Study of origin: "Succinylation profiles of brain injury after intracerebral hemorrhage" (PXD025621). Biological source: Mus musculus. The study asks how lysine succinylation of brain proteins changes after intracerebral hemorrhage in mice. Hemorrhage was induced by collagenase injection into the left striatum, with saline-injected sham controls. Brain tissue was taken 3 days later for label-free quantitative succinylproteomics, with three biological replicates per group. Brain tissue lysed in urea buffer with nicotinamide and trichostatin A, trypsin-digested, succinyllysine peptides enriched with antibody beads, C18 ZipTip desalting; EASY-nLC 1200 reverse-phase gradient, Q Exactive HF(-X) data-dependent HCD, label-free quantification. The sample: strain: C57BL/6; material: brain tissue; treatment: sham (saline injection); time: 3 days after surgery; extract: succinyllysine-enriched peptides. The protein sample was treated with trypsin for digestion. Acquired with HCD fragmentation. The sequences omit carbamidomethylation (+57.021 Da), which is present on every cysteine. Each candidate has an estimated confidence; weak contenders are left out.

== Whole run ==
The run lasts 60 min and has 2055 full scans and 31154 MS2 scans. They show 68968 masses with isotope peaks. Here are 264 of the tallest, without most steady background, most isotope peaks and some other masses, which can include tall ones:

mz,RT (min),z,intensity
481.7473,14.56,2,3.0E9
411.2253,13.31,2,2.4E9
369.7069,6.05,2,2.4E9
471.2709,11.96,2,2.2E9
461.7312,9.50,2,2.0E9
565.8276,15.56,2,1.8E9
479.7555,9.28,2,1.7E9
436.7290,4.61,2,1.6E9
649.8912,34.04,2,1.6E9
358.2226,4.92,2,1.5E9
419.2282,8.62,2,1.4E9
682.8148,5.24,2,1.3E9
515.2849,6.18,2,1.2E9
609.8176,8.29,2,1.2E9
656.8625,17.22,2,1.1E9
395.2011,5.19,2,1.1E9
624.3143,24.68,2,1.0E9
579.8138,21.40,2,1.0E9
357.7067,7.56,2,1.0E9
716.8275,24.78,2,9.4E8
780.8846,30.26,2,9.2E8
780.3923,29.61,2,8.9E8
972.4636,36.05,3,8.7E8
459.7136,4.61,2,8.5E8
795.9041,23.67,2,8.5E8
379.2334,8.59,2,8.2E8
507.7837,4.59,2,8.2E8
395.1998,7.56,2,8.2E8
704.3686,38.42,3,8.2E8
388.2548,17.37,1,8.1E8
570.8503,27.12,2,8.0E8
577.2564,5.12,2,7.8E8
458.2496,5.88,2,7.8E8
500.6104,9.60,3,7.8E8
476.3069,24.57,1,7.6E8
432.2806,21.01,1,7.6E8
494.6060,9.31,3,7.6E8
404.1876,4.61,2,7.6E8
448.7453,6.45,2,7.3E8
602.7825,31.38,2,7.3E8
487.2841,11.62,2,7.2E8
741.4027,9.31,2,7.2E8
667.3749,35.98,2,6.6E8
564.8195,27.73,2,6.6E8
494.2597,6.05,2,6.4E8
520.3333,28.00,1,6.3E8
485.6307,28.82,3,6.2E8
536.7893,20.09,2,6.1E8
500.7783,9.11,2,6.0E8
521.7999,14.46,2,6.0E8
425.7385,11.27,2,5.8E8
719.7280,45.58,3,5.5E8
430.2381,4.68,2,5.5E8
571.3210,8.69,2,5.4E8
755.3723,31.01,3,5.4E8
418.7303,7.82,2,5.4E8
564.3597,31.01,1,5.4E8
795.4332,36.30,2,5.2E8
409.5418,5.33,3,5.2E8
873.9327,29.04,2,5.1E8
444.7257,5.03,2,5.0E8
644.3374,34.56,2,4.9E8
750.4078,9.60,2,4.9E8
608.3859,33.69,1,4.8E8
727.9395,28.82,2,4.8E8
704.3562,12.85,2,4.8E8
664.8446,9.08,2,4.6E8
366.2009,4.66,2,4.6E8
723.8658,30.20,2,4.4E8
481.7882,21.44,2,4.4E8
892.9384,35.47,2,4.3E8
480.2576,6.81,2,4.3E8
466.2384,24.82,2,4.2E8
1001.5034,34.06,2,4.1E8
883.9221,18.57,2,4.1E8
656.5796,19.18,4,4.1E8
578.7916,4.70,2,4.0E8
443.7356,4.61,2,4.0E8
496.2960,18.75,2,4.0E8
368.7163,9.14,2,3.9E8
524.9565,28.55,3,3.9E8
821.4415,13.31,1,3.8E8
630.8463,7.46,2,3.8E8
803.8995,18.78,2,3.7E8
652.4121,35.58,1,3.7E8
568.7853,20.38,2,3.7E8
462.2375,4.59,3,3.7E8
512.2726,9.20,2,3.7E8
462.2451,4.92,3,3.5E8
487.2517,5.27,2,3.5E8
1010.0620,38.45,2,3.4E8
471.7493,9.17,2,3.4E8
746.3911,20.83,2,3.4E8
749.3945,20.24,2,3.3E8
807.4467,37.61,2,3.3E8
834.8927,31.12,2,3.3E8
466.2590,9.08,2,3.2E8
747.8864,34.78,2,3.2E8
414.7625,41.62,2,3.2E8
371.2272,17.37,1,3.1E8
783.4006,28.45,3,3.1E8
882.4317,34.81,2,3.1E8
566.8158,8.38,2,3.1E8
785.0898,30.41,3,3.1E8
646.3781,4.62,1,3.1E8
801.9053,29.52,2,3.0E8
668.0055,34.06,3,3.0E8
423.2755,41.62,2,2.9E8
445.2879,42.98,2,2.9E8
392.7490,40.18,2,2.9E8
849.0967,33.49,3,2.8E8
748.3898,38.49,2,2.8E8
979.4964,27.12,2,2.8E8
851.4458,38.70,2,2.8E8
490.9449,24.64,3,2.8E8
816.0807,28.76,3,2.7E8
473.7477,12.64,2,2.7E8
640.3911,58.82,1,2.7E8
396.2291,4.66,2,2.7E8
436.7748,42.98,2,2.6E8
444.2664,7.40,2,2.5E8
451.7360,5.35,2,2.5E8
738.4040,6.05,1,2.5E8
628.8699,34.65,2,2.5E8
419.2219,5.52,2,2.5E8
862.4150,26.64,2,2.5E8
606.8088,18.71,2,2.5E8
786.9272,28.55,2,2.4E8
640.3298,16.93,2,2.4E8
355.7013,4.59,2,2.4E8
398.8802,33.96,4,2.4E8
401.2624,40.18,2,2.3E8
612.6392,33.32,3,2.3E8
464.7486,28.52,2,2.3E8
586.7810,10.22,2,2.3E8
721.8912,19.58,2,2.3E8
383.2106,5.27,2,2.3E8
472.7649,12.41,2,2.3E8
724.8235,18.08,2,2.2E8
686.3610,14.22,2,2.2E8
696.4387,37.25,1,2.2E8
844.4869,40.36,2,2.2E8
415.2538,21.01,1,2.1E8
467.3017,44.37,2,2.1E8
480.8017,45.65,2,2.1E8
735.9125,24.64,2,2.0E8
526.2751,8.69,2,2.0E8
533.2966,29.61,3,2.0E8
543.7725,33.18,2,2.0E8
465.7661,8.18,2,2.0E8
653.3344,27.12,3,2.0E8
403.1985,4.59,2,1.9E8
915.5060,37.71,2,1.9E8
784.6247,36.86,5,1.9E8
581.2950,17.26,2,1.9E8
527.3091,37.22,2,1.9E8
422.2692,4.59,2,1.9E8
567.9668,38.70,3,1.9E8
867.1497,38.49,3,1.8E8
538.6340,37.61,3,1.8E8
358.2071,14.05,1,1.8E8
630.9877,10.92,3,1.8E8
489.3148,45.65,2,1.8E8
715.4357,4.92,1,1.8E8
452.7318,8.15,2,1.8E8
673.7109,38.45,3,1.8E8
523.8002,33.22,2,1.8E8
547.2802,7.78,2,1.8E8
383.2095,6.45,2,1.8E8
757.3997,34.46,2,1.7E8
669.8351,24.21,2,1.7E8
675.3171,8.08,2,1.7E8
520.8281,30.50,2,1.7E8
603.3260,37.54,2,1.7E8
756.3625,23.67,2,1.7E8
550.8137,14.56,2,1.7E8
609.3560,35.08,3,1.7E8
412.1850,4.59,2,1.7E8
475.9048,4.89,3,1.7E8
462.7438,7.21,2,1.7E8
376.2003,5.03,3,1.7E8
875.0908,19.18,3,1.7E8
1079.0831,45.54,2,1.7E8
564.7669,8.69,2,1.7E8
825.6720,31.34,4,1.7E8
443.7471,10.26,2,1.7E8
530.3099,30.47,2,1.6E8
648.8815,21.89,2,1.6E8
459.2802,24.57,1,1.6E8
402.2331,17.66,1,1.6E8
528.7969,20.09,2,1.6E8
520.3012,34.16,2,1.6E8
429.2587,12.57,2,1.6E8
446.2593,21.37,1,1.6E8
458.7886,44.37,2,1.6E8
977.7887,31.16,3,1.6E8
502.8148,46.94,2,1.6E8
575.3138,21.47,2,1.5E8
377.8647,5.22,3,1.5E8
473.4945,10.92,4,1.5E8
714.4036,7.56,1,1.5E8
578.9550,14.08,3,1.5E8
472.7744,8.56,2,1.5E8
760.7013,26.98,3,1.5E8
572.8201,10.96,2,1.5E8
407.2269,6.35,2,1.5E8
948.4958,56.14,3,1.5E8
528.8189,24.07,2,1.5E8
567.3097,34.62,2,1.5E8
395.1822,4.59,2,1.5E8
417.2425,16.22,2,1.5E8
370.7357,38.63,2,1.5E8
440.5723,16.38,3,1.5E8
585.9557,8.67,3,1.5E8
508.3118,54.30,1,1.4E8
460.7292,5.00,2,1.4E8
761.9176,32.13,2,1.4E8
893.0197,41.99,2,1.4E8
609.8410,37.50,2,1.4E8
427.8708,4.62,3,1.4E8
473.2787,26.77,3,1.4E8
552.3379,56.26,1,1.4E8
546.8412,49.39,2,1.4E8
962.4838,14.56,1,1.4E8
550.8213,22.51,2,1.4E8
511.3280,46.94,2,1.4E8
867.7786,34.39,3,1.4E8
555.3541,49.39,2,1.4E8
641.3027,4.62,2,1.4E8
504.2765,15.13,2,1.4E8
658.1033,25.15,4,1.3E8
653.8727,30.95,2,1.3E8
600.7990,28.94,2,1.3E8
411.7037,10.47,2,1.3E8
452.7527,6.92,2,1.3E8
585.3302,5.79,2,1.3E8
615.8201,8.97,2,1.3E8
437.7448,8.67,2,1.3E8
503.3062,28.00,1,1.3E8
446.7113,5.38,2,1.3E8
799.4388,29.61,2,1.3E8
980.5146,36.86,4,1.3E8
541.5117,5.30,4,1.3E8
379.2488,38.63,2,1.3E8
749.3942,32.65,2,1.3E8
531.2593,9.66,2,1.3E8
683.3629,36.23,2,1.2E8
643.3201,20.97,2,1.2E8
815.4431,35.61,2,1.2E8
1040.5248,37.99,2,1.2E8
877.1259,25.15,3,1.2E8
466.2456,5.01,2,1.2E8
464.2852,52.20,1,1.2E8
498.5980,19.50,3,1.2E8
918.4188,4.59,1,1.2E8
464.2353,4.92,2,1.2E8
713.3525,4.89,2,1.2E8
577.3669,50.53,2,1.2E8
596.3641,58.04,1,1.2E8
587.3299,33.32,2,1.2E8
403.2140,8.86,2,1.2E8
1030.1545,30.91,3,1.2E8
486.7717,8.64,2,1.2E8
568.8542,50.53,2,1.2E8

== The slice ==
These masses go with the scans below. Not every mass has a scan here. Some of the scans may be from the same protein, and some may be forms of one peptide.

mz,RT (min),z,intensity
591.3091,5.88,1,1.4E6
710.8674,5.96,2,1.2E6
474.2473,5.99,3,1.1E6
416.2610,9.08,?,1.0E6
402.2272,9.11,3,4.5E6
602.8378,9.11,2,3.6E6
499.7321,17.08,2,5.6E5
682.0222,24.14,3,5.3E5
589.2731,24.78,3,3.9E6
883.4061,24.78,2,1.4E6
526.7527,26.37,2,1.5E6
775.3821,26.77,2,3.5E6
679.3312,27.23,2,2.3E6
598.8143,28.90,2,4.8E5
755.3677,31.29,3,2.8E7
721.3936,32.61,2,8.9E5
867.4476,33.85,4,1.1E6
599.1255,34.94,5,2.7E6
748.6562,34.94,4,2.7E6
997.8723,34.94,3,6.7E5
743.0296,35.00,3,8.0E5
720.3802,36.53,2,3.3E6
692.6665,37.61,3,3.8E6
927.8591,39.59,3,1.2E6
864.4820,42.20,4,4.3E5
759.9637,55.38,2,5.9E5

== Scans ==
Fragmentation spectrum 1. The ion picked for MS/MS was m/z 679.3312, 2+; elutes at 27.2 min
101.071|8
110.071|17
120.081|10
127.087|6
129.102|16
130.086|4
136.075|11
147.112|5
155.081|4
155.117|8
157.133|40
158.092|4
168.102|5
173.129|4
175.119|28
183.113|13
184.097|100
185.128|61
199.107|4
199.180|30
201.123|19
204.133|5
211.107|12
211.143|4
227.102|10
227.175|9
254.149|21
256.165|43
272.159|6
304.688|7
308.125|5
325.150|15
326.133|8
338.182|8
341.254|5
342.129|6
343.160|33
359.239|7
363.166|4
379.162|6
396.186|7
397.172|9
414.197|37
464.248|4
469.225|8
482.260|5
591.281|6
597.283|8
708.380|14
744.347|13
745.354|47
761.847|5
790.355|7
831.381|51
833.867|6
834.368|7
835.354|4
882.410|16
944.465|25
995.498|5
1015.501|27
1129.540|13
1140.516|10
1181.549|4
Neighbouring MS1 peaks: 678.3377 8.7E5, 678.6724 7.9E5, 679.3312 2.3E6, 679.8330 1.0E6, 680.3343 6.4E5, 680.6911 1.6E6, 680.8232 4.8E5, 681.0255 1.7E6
Ion assignments:
101.071	imm(Q)
120.081	imm(F)
136.075	imm(Y)
158.092	y1-NH3
175.119	y1
201.123	a1
254.149	int(AIS-H2O)
272.159	int(AIS)
325.150	b2-H2O
326.133	b2-NH3
338.182	y2
343.160	b2
363.166	int(SFQ)
396.186	b3-H2O
397.172	b3-NH3
414.197	b3
469.225	y3
597.283	y4
744.347	y5
831.381	y6
944.465	y7
1015.501	y8
1129.540	y9
Possible sequences:
1) K[Succinyl]NAISFQMYR [99%]

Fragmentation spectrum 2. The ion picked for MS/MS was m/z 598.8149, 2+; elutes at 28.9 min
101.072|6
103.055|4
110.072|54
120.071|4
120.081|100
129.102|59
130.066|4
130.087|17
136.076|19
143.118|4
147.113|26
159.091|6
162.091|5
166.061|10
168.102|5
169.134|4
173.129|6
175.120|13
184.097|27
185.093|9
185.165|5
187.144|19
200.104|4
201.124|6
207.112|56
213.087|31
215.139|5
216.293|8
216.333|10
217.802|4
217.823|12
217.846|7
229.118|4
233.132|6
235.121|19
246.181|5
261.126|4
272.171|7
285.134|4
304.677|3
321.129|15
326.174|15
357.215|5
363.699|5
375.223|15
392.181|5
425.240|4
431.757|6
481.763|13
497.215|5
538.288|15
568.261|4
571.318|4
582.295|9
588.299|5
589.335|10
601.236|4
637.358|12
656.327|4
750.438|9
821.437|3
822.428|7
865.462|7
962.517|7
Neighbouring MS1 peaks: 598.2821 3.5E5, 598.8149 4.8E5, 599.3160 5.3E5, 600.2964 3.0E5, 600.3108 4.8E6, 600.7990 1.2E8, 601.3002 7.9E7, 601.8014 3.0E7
Ion assignments:
120.081	imm(F)
129.102	y1-H2O
130.087	y1-NH3
136.076	imm(Y)
147.113	y1
207.112	a2
357.215	y2-H2O
375.223	y2
425.240	int(PDIV)
481.763	y7++
538.288	y3
588.299	int(PDIVY)
637.358	y4
750.438	y5
865.462	y6
962.517	y7
Possible sequences:
1) SFPDIVYK[Succinyl]K [98%]

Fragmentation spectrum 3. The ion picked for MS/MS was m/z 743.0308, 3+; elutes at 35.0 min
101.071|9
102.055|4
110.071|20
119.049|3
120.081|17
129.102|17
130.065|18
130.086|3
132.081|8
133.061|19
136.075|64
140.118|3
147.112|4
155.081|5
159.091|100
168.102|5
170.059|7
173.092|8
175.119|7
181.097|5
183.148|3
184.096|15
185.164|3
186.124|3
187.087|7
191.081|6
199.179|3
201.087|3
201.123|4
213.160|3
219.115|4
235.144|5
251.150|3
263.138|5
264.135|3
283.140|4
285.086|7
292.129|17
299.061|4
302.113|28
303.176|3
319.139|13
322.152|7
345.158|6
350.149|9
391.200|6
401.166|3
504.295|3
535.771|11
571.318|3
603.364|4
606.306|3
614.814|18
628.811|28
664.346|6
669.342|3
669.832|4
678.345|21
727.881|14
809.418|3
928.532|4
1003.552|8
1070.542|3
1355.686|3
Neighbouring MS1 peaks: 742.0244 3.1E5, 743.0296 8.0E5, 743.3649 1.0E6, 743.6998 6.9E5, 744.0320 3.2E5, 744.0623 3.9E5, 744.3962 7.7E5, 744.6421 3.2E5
Ion assignments:
101.071	imm(Q)
102.055	imm(E)
110.071	imm(H)
133.061	y1
136.075	imm(Y)
155.081	b2
159.091	imm(W)
185.164	int(LV-CO)
213.160	int(LV)
235.144	int(VY-CO)
251.150	int(HL)
263.138	int(VY)
264.135	int(YQ-CO)
292.129	int(YQ)
302.113	y2-NH3
319.139	y2
322.152	int(YW-CO)
350.149	int(YW)
391.200	int(VYQ)
504.295	b5
535.771	b10++
603.364	b6
628.811	b11++
669.342	b12-H2O++
669.832	b12-NH3++
678.345	b12++
727.881	b13++
809.418	b14++
1070.542	b10
1355.686	b12
Possible sequences:
1) GPVHLVHSENWVVYQYWN [99%]

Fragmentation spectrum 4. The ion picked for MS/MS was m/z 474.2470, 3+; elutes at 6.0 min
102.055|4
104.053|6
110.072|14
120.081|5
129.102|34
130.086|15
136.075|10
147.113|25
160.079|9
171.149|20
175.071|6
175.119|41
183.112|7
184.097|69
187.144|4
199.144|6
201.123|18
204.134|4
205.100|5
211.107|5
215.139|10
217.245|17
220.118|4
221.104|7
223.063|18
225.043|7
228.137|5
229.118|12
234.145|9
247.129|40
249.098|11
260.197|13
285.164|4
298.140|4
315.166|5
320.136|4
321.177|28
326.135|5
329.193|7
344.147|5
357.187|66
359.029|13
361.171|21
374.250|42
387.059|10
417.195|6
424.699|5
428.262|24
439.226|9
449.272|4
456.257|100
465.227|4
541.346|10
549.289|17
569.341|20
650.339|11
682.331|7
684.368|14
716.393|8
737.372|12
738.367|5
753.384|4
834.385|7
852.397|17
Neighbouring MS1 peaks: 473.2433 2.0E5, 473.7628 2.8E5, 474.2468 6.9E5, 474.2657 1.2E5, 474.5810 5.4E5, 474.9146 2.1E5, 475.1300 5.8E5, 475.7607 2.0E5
Ion assignments:
102.055	imm(E)
129.102	y1-H2O
130.086	y1-NH3
147.113	y1
220.118	b4-NH3++
234.145	y2
321.177	y3
329.193	a3
357.187	b3
417.195	int(STK[Succinyl])
428.262	a4
439.226	b4-NH3
456.257	b4
541.346	a5
549.289	y4
569.341	b5
650.339	y5
684.368	b6
737.372	y6
753.384	b7-H2O
834.385	y7-H2O
852.397	y7
Possible sequences:
1) RAEVLDSTK[Succinyl]SSK [99%]

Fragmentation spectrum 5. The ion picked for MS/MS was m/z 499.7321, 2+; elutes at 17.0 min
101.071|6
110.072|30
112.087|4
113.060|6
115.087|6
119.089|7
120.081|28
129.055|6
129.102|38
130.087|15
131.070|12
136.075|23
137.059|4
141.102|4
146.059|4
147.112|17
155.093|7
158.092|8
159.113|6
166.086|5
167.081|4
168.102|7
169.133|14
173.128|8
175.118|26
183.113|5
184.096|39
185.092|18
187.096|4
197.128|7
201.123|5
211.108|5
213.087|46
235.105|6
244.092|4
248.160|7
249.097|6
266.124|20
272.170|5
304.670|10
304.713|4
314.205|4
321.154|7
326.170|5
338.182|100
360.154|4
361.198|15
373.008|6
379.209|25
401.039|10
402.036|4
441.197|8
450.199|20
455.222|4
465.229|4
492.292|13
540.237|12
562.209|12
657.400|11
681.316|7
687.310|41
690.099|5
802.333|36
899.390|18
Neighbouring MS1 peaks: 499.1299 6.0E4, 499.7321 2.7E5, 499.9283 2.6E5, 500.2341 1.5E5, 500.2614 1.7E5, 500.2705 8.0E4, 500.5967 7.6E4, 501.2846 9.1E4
Ion assignments:
112.087	imm(R-NH3)
120.081	imm(F)
136.075	imm(Y)
158.092	y1-NH3
169.133	a2
175.118	y1
185.092	int(PD-CO)
197.128	b2
213.087	int(PD)
235.105	int(FS)
321.154	y2-NH3
338.182	y2
360.154	int(PDF)
441.197	y7-H2O++
450.199	y7++
540.237	y4
562.209	int(PDFSD)
687.310	y5
802.333	y6
899.390	y7
Possible sequences:
1) VPDFSDYR [99%]

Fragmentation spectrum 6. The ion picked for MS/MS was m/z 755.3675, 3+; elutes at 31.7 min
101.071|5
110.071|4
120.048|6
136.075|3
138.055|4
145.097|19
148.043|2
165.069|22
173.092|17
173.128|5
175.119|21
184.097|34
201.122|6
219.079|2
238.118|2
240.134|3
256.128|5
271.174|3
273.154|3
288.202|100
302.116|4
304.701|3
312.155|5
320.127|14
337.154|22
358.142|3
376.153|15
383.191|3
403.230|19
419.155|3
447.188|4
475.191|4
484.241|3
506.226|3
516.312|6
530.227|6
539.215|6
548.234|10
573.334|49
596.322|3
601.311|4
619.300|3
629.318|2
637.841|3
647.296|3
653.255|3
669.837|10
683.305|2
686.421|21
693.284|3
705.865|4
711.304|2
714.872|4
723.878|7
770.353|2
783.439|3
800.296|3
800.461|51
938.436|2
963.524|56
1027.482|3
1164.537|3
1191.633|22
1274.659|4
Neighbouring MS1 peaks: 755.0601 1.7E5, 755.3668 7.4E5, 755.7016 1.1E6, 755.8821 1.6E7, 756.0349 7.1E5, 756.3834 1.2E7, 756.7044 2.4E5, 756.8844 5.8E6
Ion assignments: none made
Possible sequences: not identified

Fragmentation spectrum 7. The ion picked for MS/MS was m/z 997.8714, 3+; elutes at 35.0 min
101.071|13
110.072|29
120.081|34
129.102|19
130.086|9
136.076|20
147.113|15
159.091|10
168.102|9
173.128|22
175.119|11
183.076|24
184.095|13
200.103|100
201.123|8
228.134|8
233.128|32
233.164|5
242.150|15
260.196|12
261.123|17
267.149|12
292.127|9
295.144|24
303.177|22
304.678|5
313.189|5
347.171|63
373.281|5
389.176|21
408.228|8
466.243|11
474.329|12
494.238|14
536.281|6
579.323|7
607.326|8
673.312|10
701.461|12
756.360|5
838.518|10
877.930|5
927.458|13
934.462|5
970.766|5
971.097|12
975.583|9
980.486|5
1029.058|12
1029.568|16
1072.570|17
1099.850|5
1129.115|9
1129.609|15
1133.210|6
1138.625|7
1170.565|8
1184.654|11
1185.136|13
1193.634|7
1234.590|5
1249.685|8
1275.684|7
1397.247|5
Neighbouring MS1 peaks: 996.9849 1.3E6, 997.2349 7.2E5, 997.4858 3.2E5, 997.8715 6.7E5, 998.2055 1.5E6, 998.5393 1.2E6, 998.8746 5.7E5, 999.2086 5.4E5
Ion assignments:
101.071	imm(Q)
110.072	imm(H)
120.081	imm(F)
129.102	y1-H2O
130.086	y1-NH3
136.076	imm(Y)
147.113	y1
173.128	int(LS-CO)
183.076	b2-NH3
200.103	b2
201.123	int(LS)
228.134	int(GAV)
242.150	int(LQ)
260.196	y2
267.149	int(FF-CO)
295.144	int(FF)
347.171	b3
373.281	y3
408.228	int(FFL)
466.243	a4
474.329	y4
494.238	b4
607.326	b5
701.461	y7
838.518	y8
975.583	y9
1029.058	y18++
1029.568	y18++ isotope
1072.570	y19++
1129.115	y20++
1129.609	y20++ isotope
1138.625	y10
1249.685	y22++
1275.684	y11
Possible sequences:
1) AQFFLQLSPSHYALLHYHHGAVTLLK [99%]

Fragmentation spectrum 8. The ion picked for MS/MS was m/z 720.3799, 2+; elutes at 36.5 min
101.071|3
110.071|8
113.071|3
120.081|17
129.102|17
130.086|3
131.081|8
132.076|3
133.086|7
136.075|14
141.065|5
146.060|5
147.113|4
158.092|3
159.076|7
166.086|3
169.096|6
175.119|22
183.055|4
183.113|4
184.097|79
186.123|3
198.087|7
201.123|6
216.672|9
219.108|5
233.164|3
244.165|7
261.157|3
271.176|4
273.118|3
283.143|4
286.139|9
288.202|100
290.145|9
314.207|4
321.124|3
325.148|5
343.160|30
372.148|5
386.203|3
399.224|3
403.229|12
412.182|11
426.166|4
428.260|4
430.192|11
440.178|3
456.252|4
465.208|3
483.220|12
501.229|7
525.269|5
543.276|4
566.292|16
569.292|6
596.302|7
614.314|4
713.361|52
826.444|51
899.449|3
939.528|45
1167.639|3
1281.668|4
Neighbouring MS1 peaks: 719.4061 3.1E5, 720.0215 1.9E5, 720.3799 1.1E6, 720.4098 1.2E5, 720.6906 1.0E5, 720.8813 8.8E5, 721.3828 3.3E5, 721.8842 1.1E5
Ion assignments:
120.081	imm(F)
131.081	a2
136.075	imm(Y)
141.065	b2-H2O
158.092	y1-NH3
159.076	b2
175.119	y1
198.087	b3-H2O
233.164	int(IF-CO)
261.157	int(IF)
271.176	y2-NH3
273.118	b4
286.139	int(GK[Succinyl])
288.202	y2
343.160	int(GGK[Succinyl])
386.203	y3-NH3
399.224	int(GK[Succinyl]L)
403.229	y3
426.166	int(FYD)
430.192	int(SGGK[Succinyl])
483.220	b5-H2O
501.229	b5
566.292	y4
596.302	b6-H2O
614.314	b6
713.361	y5
826.444	y6
939.528	y7
1167.639	y8
Possible sequences:
1) ASGGK[Succinyl]LIFYDLR [99%]

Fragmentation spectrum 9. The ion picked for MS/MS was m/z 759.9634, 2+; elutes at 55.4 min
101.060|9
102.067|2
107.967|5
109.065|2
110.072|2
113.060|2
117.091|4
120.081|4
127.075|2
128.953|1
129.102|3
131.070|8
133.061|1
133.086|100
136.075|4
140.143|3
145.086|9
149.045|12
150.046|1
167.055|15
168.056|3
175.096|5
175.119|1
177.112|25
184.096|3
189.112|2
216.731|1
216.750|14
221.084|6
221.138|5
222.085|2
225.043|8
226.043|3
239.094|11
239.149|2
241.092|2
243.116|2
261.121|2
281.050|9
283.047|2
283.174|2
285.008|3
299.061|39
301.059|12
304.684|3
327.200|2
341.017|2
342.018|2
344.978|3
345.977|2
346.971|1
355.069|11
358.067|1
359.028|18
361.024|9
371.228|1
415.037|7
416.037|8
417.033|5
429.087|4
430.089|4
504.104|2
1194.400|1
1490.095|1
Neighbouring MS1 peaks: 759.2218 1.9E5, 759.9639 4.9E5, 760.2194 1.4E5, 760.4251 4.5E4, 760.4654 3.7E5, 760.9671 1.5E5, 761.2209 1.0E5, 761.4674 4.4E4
Ion assignments: none made
Possible sequences: none found

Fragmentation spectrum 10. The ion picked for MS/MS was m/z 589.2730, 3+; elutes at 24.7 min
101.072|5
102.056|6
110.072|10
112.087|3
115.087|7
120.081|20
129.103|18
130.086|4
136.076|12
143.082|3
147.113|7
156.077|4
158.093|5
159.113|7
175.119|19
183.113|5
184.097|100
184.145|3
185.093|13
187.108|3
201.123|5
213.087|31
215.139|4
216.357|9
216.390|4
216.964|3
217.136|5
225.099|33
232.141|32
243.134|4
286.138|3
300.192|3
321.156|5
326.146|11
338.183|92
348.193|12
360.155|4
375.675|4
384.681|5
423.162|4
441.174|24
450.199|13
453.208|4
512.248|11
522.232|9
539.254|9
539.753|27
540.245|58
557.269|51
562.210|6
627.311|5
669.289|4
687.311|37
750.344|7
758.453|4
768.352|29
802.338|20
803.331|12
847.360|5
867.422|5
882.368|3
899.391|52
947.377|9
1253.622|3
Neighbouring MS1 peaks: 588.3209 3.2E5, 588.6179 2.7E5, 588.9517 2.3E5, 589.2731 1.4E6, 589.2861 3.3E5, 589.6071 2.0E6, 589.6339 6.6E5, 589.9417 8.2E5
Relative to scan 5, the neutral mass is about 767.35 Da heavier. The peaks in common include that scan's y1, y2, y5, y6, y7 and y7++.
Ion assignments:
110.072	imm(H)
112.087	imm(R-NH3)
120.081	imm(F)
136.076	imm(Y)
158.093	y1-NH3
175.119	y1
185.093	int(PD-CO)
213.087	int(PD)
225.099	b2
321.156	y2-NH3
326.146	b3
338.183	y2
360.155	int(PDF)
375.675	b6-H2O++
384.681	b6++
423.162	b4-H2O
441.174	b4
450.199	y7++
453.208	y3
512.248	a5
522.232	b5-H2O
540.245	b5
687.311	y5
750.344	b6-H2O
768.352	b6
802.338	y6
867.422	b7
882.368	y7-NH3
899.391	y7
Possible sequences:
1) SHTDVK[Succinyl]VPDFSDYR [90%]

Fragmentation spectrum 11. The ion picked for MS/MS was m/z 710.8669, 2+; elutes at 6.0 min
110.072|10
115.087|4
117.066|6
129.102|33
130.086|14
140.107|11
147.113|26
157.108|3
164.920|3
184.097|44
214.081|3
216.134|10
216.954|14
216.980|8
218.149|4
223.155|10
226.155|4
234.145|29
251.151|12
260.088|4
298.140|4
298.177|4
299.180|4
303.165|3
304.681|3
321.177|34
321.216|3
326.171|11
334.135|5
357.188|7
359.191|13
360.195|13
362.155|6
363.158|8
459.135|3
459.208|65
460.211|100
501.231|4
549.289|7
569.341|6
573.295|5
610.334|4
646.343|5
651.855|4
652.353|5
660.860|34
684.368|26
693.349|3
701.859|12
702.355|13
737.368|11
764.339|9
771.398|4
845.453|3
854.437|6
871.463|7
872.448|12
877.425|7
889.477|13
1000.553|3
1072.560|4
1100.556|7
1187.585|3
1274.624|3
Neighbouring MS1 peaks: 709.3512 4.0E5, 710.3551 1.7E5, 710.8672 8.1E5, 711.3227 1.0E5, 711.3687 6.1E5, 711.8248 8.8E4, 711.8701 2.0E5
The same neutral mass as scan 4, at another charge and at about the same time. Shared peaks include scan 4's b3, b5, b6, y1, y2, y3, y4 and y6.
Ion assignments:
129.102	y1-H2O
130.086	y1-NH3
147.113	y1
216.134	y2-H2O
234.145	y2
303.165	y3-H2O
321.177	y3
357.188	b3
549.289	y4
569.341	b5
684.368	b6
701.859	precursor-H2O++
702.355	precursor-NH3++
737.368	y6
771.398	b7
854.437	b8-H2O
872.448	b8
1072.560	a9
1100.556	b9
1187.585	b10
1274.624	b11
Possible sequences:
1) RAEVLDSTK[Succinyl]SSK [99%]

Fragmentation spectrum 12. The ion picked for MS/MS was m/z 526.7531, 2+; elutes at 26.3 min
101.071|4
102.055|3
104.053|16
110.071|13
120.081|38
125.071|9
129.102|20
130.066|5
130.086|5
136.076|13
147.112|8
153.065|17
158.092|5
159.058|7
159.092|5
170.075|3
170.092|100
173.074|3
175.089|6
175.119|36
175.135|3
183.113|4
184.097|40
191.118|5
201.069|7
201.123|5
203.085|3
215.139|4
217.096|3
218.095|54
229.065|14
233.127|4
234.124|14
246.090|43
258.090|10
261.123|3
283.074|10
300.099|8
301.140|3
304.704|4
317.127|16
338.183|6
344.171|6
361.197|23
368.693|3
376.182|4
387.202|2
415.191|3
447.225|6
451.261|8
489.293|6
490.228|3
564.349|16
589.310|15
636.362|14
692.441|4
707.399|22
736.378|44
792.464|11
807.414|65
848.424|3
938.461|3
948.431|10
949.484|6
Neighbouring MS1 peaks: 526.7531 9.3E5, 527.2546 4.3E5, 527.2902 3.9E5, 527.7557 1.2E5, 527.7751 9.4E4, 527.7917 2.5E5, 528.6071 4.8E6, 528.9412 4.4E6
Ion assignments:
104.053	imm(M)
120.081	imm(F)
158.092	y1-NH3
159.092	imm(W)
175.089	int(MA-CO)
175.119	y1
203.085	int(MA)
218.095	a2
229.065	b2-NH3
246.090	b2
300.099	b3-NH3
317.127	b3
344.171	y2-NH3
361.197	y2
368.693	y4++
447.225	int(AFK[Succinyl])
589.310	y3
736.378	y4
807.414	y5
938.461	y6
Possible sequences:
1) NMAFK[Succinyl]WR [99%]

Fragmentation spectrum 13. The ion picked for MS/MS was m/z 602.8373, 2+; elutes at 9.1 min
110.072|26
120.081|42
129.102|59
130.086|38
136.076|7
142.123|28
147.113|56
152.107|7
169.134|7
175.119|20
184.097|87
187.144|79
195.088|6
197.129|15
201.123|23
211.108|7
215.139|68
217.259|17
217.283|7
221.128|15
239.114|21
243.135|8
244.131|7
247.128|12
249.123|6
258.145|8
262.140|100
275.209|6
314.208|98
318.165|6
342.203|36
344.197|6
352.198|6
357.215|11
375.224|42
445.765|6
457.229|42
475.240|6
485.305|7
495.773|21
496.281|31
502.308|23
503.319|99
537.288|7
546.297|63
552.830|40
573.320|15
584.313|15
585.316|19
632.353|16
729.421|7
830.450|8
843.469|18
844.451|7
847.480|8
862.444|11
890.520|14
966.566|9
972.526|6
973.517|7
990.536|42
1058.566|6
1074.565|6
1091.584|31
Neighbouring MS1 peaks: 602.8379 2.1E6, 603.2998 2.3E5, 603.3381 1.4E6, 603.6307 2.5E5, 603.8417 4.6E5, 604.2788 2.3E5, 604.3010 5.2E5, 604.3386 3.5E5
Ion assignments:
120.081	imm(F)
129.102	y1-H2O
130.086	y1-NH3
147.113	y1
187.144	a2
197.129	b2-H2O
215.139	b2
344.197	b3-H2O
357.215	y2-H2O
375.224	y2
495.773	y7++
537.288	y8-H2O++
546.297	y8++
573.320	y4
632.353	b5
729.421	y5
830.450	b7
843.469	y6
972.526	y7-H2O
973.517	y7-NH3
990.536	y7
1058.566	b8
1074.565	y8-NH3
1091.584	y8
Possible sequences:
1) ITFNRPTK[Succinyl]K [99%]

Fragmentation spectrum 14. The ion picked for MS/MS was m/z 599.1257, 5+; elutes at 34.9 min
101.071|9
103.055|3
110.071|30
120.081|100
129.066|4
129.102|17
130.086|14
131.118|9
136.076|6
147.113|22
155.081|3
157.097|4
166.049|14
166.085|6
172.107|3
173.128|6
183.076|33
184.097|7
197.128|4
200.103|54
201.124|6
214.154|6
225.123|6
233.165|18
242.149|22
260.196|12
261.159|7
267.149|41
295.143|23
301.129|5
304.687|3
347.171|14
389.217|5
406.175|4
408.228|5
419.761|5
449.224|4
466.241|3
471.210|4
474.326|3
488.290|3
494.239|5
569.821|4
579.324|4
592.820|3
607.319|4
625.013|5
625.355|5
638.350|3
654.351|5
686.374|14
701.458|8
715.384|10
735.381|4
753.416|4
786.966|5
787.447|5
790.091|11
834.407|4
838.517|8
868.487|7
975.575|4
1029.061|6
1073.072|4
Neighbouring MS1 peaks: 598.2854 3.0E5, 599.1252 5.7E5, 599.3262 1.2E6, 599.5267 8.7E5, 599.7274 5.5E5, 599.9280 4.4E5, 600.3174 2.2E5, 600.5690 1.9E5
Same neutral mass as scan 7, in a different charge state and at about the same time. The peaks in common include scan 7's b5, y1, y2, y4, y7, y8, y9 and y18++.
Ion assignments:
101.071	imm(Q)
110.071	imm(H)
120.081	imm(F)
129.066	int(GA)
129.102	y1-H2O
130.086	y1-NH3
136.076	imm(Y)
147.113	y1
172.107	a2
173.128	int(LS-CO)
183.076	b2-NH3
200.103	b2
201.124	int(LS)
214.154	int(LQ-CO)
233.165	int(FL-CO)
242.149	int(LQ)
260.196	y2
261.159	int(FL)
267.149	int(FF-CO)
295.143	int(FF)
301.129	int(HY)
347.171	b3
389.217	int(FLQ)
408.228	int(FFL)
419.761	y8++
474.326	y4
488.290	y9++
494.239	b4
569.821	y10++
579.324	y15+++
607.319	b5
625.013	y16+++
638.350	y11++
686.374	y18+++
701.458	y7
715.384	y19+++
735.381	b6
838.517	y8
868.487	y15++
975.575	y9
1029.061	y18++
Possible sequences:
1) AQFFLQLSPSHYALLHYHHGAVTLLK [99%]

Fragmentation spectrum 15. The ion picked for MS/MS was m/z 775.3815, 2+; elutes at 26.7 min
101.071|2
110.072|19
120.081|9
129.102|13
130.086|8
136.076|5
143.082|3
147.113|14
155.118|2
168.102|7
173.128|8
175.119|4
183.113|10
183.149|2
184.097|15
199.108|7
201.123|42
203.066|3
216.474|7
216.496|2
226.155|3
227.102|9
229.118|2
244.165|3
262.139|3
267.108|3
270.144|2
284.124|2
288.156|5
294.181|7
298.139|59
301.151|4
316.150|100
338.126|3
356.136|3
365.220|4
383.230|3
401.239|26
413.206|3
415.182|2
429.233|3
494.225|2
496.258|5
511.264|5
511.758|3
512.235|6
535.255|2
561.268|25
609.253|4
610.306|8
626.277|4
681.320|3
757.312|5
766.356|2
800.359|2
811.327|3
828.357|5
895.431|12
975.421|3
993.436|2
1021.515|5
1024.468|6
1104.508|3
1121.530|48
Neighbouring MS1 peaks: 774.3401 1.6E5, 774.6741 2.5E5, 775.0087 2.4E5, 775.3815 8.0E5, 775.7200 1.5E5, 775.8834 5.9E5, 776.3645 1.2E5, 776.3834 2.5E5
Ion assignments:
120.081	imm(F)
129.102	y1-H2O
130.086	y1-NH3
147.113	y1
173.128	a2
183.113	b2-H2O
199.108	int(PE-CO)
201.123	b2
203.066	int(SD)
227.102	int(PE)
229.118	int(DI)
284.124	int(PEG)
288.156	a3
294.181	y2
298.139	b3-H2O
316.150	b3
365.220	y3
401.239	a4
413.206	int(SDIP)
415.182	int(EGK[Succinyl])
429.233	b4
496.258	y4
512.235	int(PEGK[Succinyl])
561.268	y9++
610.306	y5
626.277	int(PEGK[Succinyl]N)
895.431	y7
1024.468	y8
1104.508	y9-NH3
1121.530	y9
Possible sequences:
1) LSDIPEGK[Succinyl]NMAFK [99%]

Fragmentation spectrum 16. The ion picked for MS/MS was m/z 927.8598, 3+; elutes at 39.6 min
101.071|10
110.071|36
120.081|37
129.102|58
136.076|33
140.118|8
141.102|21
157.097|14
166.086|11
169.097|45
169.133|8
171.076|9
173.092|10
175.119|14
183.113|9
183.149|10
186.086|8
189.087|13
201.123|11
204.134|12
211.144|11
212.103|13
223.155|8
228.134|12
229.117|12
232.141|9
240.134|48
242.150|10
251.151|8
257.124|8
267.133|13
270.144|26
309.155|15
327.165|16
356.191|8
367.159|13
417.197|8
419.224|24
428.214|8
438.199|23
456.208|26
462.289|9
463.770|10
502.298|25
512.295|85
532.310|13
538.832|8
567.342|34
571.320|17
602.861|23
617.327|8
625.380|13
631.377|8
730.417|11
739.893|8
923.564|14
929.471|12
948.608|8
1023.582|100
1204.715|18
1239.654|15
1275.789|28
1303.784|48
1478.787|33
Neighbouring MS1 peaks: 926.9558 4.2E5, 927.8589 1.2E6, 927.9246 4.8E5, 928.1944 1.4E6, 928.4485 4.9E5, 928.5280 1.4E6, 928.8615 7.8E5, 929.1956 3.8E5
Ion assignments:
101.071	imm(Q)
129.102	a2
141.102	int(PA-CO)
157.097	b2
169.097	int(PA)
175.119	y1
183.149	int(PL-CO)
186.086	int(QG)
201.123	int(LD-CO)
211.144	int(PL)
228.134	b3
229.117	int(LD)
240.134	int(PAA)
242.150	int(LQ)
257.124	int(QGA)
327.165	int(PAAS)
356.191	b5
456.208	int(PAASE)
463.770	y7++
502.298	y3
512.295	y8++
538.832	b11++
567.342	b12++
602.861	b13++
617.327	y4
625.380	b7
739.893	y13++
1023.582	y8
1204.715	b13
1239.654	y10
1275.789	a14
1303.784	b14
1478.787	y13
Possible sequences:
1) GVAGALRPLLQGAVPAASEPPVLDVK[Succinyl]R [90%]

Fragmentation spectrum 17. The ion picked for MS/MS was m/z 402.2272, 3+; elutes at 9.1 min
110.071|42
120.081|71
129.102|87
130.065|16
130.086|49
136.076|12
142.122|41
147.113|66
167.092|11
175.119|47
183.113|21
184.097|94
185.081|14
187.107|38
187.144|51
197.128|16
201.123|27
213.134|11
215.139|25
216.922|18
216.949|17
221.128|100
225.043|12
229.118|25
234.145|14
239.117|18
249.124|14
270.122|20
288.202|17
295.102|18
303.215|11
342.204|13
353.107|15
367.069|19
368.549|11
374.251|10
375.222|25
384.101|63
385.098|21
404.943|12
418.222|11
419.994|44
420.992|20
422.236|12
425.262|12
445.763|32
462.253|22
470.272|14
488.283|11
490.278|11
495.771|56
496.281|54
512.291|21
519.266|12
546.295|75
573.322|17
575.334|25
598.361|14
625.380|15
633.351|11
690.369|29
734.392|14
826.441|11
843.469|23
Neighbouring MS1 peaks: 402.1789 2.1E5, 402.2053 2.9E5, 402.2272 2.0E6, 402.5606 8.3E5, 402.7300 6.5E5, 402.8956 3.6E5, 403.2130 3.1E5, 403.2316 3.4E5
The same neutral mass as scan 13, at another charge and at about the same time. The peaks in common include that scan's b2, y1, y2, y4, y6, y7++ and y8++.
Ion assignments:
120.081	imm(F)
129.102	y1-H2O
130.086	y1-NH3
147.113	y1
187.144	a2
197.128	b2-H2O
215.139	b2
375.222	y2
418.222	int(FNR)
422.236	y6++
495.771	y7++
519.266	int(TFNR)
546.295	y8++
573.322	y4
826.441	y6-NH3
843.469	y6
Possible sequences:
1) ITFNRPTK[Succinyl]K [99%]

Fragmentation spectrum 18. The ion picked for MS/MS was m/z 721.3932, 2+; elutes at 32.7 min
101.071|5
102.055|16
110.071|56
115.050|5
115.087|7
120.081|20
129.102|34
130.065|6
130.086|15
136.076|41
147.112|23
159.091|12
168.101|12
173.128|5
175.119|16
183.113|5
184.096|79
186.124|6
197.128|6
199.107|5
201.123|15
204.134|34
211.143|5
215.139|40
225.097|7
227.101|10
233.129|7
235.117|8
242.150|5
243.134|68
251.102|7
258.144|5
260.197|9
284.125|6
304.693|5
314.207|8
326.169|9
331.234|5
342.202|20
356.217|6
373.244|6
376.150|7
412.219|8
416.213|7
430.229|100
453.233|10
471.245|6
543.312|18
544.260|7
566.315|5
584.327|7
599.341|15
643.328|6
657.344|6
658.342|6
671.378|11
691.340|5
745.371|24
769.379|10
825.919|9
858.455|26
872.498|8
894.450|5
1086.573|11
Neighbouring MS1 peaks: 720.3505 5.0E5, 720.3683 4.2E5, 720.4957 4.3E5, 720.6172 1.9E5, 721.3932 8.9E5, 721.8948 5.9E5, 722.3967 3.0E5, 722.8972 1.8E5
Ion assignments:
102.055	imm(E)
129.102	y1-H2O
130.086	y1-NH3
147.112	y1
173.128	int(LS-CO)
183.113	int(LS-H2O)
186.124	y2-H2O
199.107	int(PE-CO)
201.123	int(LS)
204.134	y2
211.143	int(IP)
215.139	a2
227.101	int(PE)
243.134	b2
284.125	int(PEG)
314.207	int(IK[Succinyl]-CO)
326.169	int(DIP)
342.202	int(IK[Succinyl])
356.217	b3
412.219	y4-H2O
430.229	y4
453.233	int(EIK[Succinyl]-H2O)
471.245	int(EIK[Succinyl])
543.312	y5
544.260	int(K[Succinyl]LSD)
566.315	b4-H2O
584.327	b4
658.342	y6
745.371	y7
858.455	y8
1086.573	y9
Possible sequences:
1) IEIK[Succinyl]LSDIPEGK [99%]

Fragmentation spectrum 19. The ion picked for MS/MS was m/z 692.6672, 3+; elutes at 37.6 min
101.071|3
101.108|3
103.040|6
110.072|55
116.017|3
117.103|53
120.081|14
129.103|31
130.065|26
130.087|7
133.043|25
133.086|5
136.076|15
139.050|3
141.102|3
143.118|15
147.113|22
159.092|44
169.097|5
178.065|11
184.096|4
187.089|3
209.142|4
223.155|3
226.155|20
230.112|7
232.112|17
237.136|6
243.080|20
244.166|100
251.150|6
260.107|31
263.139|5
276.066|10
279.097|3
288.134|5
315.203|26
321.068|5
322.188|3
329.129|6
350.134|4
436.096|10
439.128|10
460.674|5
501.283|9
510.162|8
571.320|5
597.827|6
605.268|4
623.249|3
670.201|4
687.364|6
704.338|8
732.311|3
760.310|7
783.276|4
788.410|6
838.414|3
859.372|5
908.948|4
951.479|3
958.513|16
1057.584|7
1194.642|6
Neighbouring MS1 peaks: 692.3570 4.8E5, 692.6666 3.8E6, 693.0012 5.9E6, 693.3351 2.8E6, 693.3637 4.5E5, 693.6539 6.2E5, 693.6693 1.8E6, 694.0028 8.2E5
Ion assignments:
101.108	imm(K)
110.072	imm(H)
129.103	y1-H2O
130.087	y1-NH3
133.043	imm(C(cam))
136.076	imm(Y)
141.102	int(AP-CO)
147.113	y1
159.092	imm(W)
169.097	int(AP)
223.155	int(LH-CO)
226.155	y2-H2O
232.112	a2
237.136	int(HV)
244.166	y2
251.150	int(LH)
260.107	b2
276.066	int(CD)
279.097	int(DY)
288.134	int(TW)
315.203	y3
321.068	int(CC)
322.188	int(ALH)
350.134	int(DYA)
436.096	int(CCD)
439.128	int(CDY)
501.283	y4
510.162	int(CDYA)
597.827	y10++
687.364	y5
788.410	y6
908.948	y15++
958.513	y8
1057.584	y9
1194.642	y10
Possible sequences:
1) VCCDYALHVGITWWAPK [99%]

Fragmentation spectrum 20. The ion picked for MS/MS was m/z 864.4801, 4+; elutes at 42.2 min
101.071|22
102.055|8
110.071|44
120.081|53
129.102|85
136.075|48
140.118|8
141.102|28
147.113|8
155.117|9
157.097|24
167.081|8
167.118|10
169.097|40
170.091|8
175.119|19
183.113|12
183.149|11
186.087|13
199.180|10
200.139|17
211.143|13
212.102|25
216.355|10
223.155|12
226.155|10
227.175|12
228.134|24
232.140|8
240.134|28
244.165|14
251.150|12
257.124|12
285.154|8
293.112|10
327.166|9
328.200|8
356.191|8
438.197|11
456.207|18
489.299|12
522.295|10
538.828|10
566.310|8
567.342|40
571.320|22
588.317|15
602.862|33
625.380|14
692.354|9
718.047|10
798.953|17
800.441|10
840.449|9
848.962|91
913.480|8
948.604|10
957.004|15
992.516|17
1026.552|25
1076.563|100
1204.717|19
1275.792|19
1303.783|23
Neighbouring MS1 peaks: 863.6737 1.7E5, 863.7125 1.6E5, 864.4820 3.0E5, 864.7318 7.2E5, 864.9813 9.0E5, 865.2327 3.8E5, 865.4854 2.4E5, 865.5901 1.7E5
Relative to scan 16, the neutral mass is about 673.33 Da heavier. The peaks in common include that scan's b5, b7, b11++, b12++, b13, b13++, b14 and y1. Moved by the same mass, divided by the ion's charge: that scan's y7++ to 800.441 (y12++ here), y8++ to 848.962 (y13++ here).
Ion assignments:
101.071	imm(Q)
102.055	imm(E)
120.081	imm(F)
129.102	a2
141.102	int(PA-CO)
157.097	b2
169.097	int(PA)
175.119	y1
183.149	int(PL-CO)
186.087	int(QG)
199.180	int(LL-CO)
200.139	a3
211.143	int(PL)
227.175	int(LL)
228.134	b3
240.134	int(PAA)
257.124	int(QGA)
285.154	b4
327.166	int(PAAS)
328.200	a5
356.191	b5
456.207	int(PAASE)
522.295	int(PPVLD)
538.828	b11++
566.310	y13+++
567.342	b12++
588.317	y8++
602.862	b13++
625.380	b7
692.354	y5
718.047	y18+++
800.441	y12++
840.449	y13-NH3++
848.962	y13++
913.480	y14++
948.604	b10
957.004	y15++
992.516	y16++
1076.563	y7
1204.717	b13
1275.792	a14
1303.783	b14
Possible sequences:
1) GVAGALRPLLQGAVPAASEPPVLDVK[Succinyl]RPFLCR [99%]

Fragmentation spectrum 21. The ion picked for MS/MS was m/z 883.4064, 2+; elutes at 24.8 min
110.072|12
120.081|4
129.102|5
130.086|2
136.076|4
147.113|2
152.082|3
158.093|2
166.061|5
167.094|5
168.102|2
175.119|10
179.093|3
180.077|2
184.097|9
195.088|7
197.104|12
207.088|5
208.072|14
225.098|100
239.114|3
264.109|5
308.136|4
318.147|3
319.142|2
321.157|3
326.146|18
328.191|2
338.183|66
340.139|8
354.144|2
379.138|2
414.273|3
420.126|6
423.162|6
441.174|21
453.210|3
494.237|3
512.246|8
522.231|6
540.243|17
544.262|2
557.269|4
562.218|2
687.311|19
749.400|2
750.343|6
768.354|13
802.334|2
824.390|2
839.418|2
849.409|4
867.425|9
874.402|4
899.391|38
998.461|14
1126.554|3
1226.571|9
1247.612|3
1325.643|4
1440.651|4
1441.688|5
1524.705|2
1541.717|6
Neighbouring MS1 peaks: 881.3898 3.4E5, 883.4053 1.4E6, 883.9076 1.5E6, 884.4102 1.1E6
The same neutral mass as scan 10, in a different charge state and at about the same time. Shared peaks include scan 10's b6, b7, y1, y2, y3, y5, y6 and y7.
Ion assignments:
110.072	imm(H)
120.081	imm(F)
136.076	imm(Y)
158.093	y1-NH3
175.119	y1
197.104	a2
207.088	b2-H2O
225.098	b2
239.114	int(HT)
308.136	b3-H2O
321.157	y2-NH3
326.146	b3
338.183	y2
354.144	int(HTD)
423.162	b4-H2O
441.174	b4
453.210	y3
512.246	a5
522.231	b5-H2O
540.243	b5
544.262	int(TDVK[Succinyl])
562.218	int(PDFSD)
687.311	y5
750.343	b6-H2O
768.354	b6
802.334	y6
849.409	b7-H2O
867.425	b7
874.402	precursor-H2O++
899.391	y7
998.461	y8
1226.571	b10
1325.643	y10
1541.717	y12
Possible sequences:
1) SHTDVK[Succinyl]VPDFSDYR [90%]

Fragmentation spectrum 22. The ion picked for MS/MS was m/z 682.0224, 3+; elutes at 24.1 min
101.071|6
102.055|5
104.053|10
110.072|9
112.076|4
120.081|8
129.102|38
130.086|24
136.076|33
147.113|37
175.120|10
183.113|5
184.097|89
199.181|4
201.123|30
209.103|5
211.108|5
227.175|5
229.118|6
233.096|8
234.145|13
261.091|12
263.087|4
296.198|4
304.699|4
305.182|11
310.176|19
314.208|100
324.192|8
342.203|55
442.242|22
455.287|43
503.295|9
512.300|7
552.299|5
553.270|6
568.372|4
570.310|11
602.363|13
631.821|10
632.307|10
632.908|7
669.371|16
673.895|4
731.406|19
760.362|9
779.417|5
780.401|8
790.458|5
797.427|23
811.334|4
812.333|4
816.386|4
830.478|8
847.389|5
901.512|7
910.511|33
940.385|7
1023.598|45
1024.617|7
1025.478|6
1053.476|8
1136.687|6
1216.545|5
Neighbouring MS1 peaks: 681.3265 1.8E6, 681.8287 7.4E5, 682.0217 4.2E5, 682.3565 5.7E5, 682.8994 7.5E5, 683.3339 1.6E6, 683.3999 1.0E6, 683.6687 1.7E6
Ion assignments:
101.071	imm(Q)
102.055	imm(E)
175.120	y1
503.295	y4
602.363	y5
731.406	y6
830.478	y7
901.512	y8
Possible sequences:
1) TKK[Succinyl]EIDQEAAVEVSQLR [50%]
2) TK[Succinyl]KEIDQEAAVEVSQLR [40%]

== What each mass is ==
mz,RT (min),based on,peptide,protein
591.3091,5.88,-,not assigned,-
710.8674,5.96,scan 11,RAEVLDSTK[Succinyl]SSK,Uqcrfs1
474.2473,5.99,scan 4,RAEVLDSTK[Succinyl]SSK,Uqcrfs1
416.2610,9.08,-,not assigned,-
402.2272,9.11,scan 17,ITFNRPTK[Succinyl]K,Eci2 (or a close relative)
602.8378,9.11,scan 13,ITFNRPTK[Succinyl]K,Eci2 (or a close relative)
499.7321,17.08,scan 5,VPDFSDYR,Uqcrfs1
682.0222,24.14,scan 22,TKK[Succinyl]EIDQEAAVEVSQLR (site uncertain),Uqcrfs1
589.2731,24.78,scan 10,SHTDVK[Succinyl]VPDFSDYR,Uqcrfs1
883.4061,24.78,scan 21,SHTDVK[Succinyl]VPDFSDYR,Uqcrfs1
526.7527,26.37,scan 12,NMAFK[Succinyl]WR,Uqcrfs1
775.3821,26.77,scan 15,LSDIPEGK[Succinyl]NMAFK,Uqcrfs1
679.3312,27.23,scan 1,K[Succinyl]NAISFQMYR,Eci2
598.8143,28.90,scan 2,SFPDIVYK[Succinyl]K,Dpysl5
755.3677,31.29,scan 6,not assigned,-
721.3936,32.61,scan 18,IEIK[Succinyl]LSDIPEGK,Uqcrfs1
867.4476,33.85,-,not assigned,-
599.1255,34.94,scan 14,AQFFLQLSPSHYALLHYHHGAVTLLK,Emc1
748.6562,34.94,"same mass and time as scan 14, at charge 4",AQFFLQLSPSHYALLHYHHGAVTLLK,Emc1
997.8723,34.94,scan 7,AQFFLQLSPSHYALLHYHHGAVTLLK,Emc1
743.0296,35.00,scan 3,GPVHLVHSENWVVYQYWN,Emc1
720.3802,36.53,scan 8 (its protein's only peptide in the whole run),ASGGK[Succinyl]LIFYDLR,Kars1 (rests on one peptide)
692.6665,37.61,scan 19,VCCDYALHVGITWWAPK,Dpysl5
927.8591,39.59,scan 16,GVAGALRPLLQGAVPAASEPPVLDVK[Succinyl]R,Uqcrfs1
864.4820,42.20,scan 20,GVAGALRPLLQGAVPAASEPPVLDVK[Succinyl]RPFLCR,Uqcrfs1
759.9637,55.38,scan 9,not assigned,-

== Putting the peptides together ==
- Scans 1, 13 and 17: 2 peptides of Enoyl-CoA delta isomerase 2 (Eci2, Q9WUR2). These scans cover residues 151-168 of its 391 residues. 1 of the peptides could also come from a close relative.
- Scans 2 and 19: 2 peptides of Dihydropyrimidinase-related protein 5 (Dpysl5, Q9EQF6). These scans cover residues 124-140 and 466-474 of its 564 residues.
- Scans 3, 7 and 14: 2 peptides of ER membrane protein complex subunit 1 (Emc1, Q8C7X2). These scans cover residues 290-315 and 784-801 of its 997 residues.
- Scans 4, 5, 10, 11, 12, 15, 16, 18, 20, 21 and 22: 9 peptides of Cytochrome b-c1 complex subunit Rieske, mitochondrial (Uqcrfs1, Q9CR68). These scans cover residues 21-52, 79-104, 152-170 and 180-196 of its 274 residues.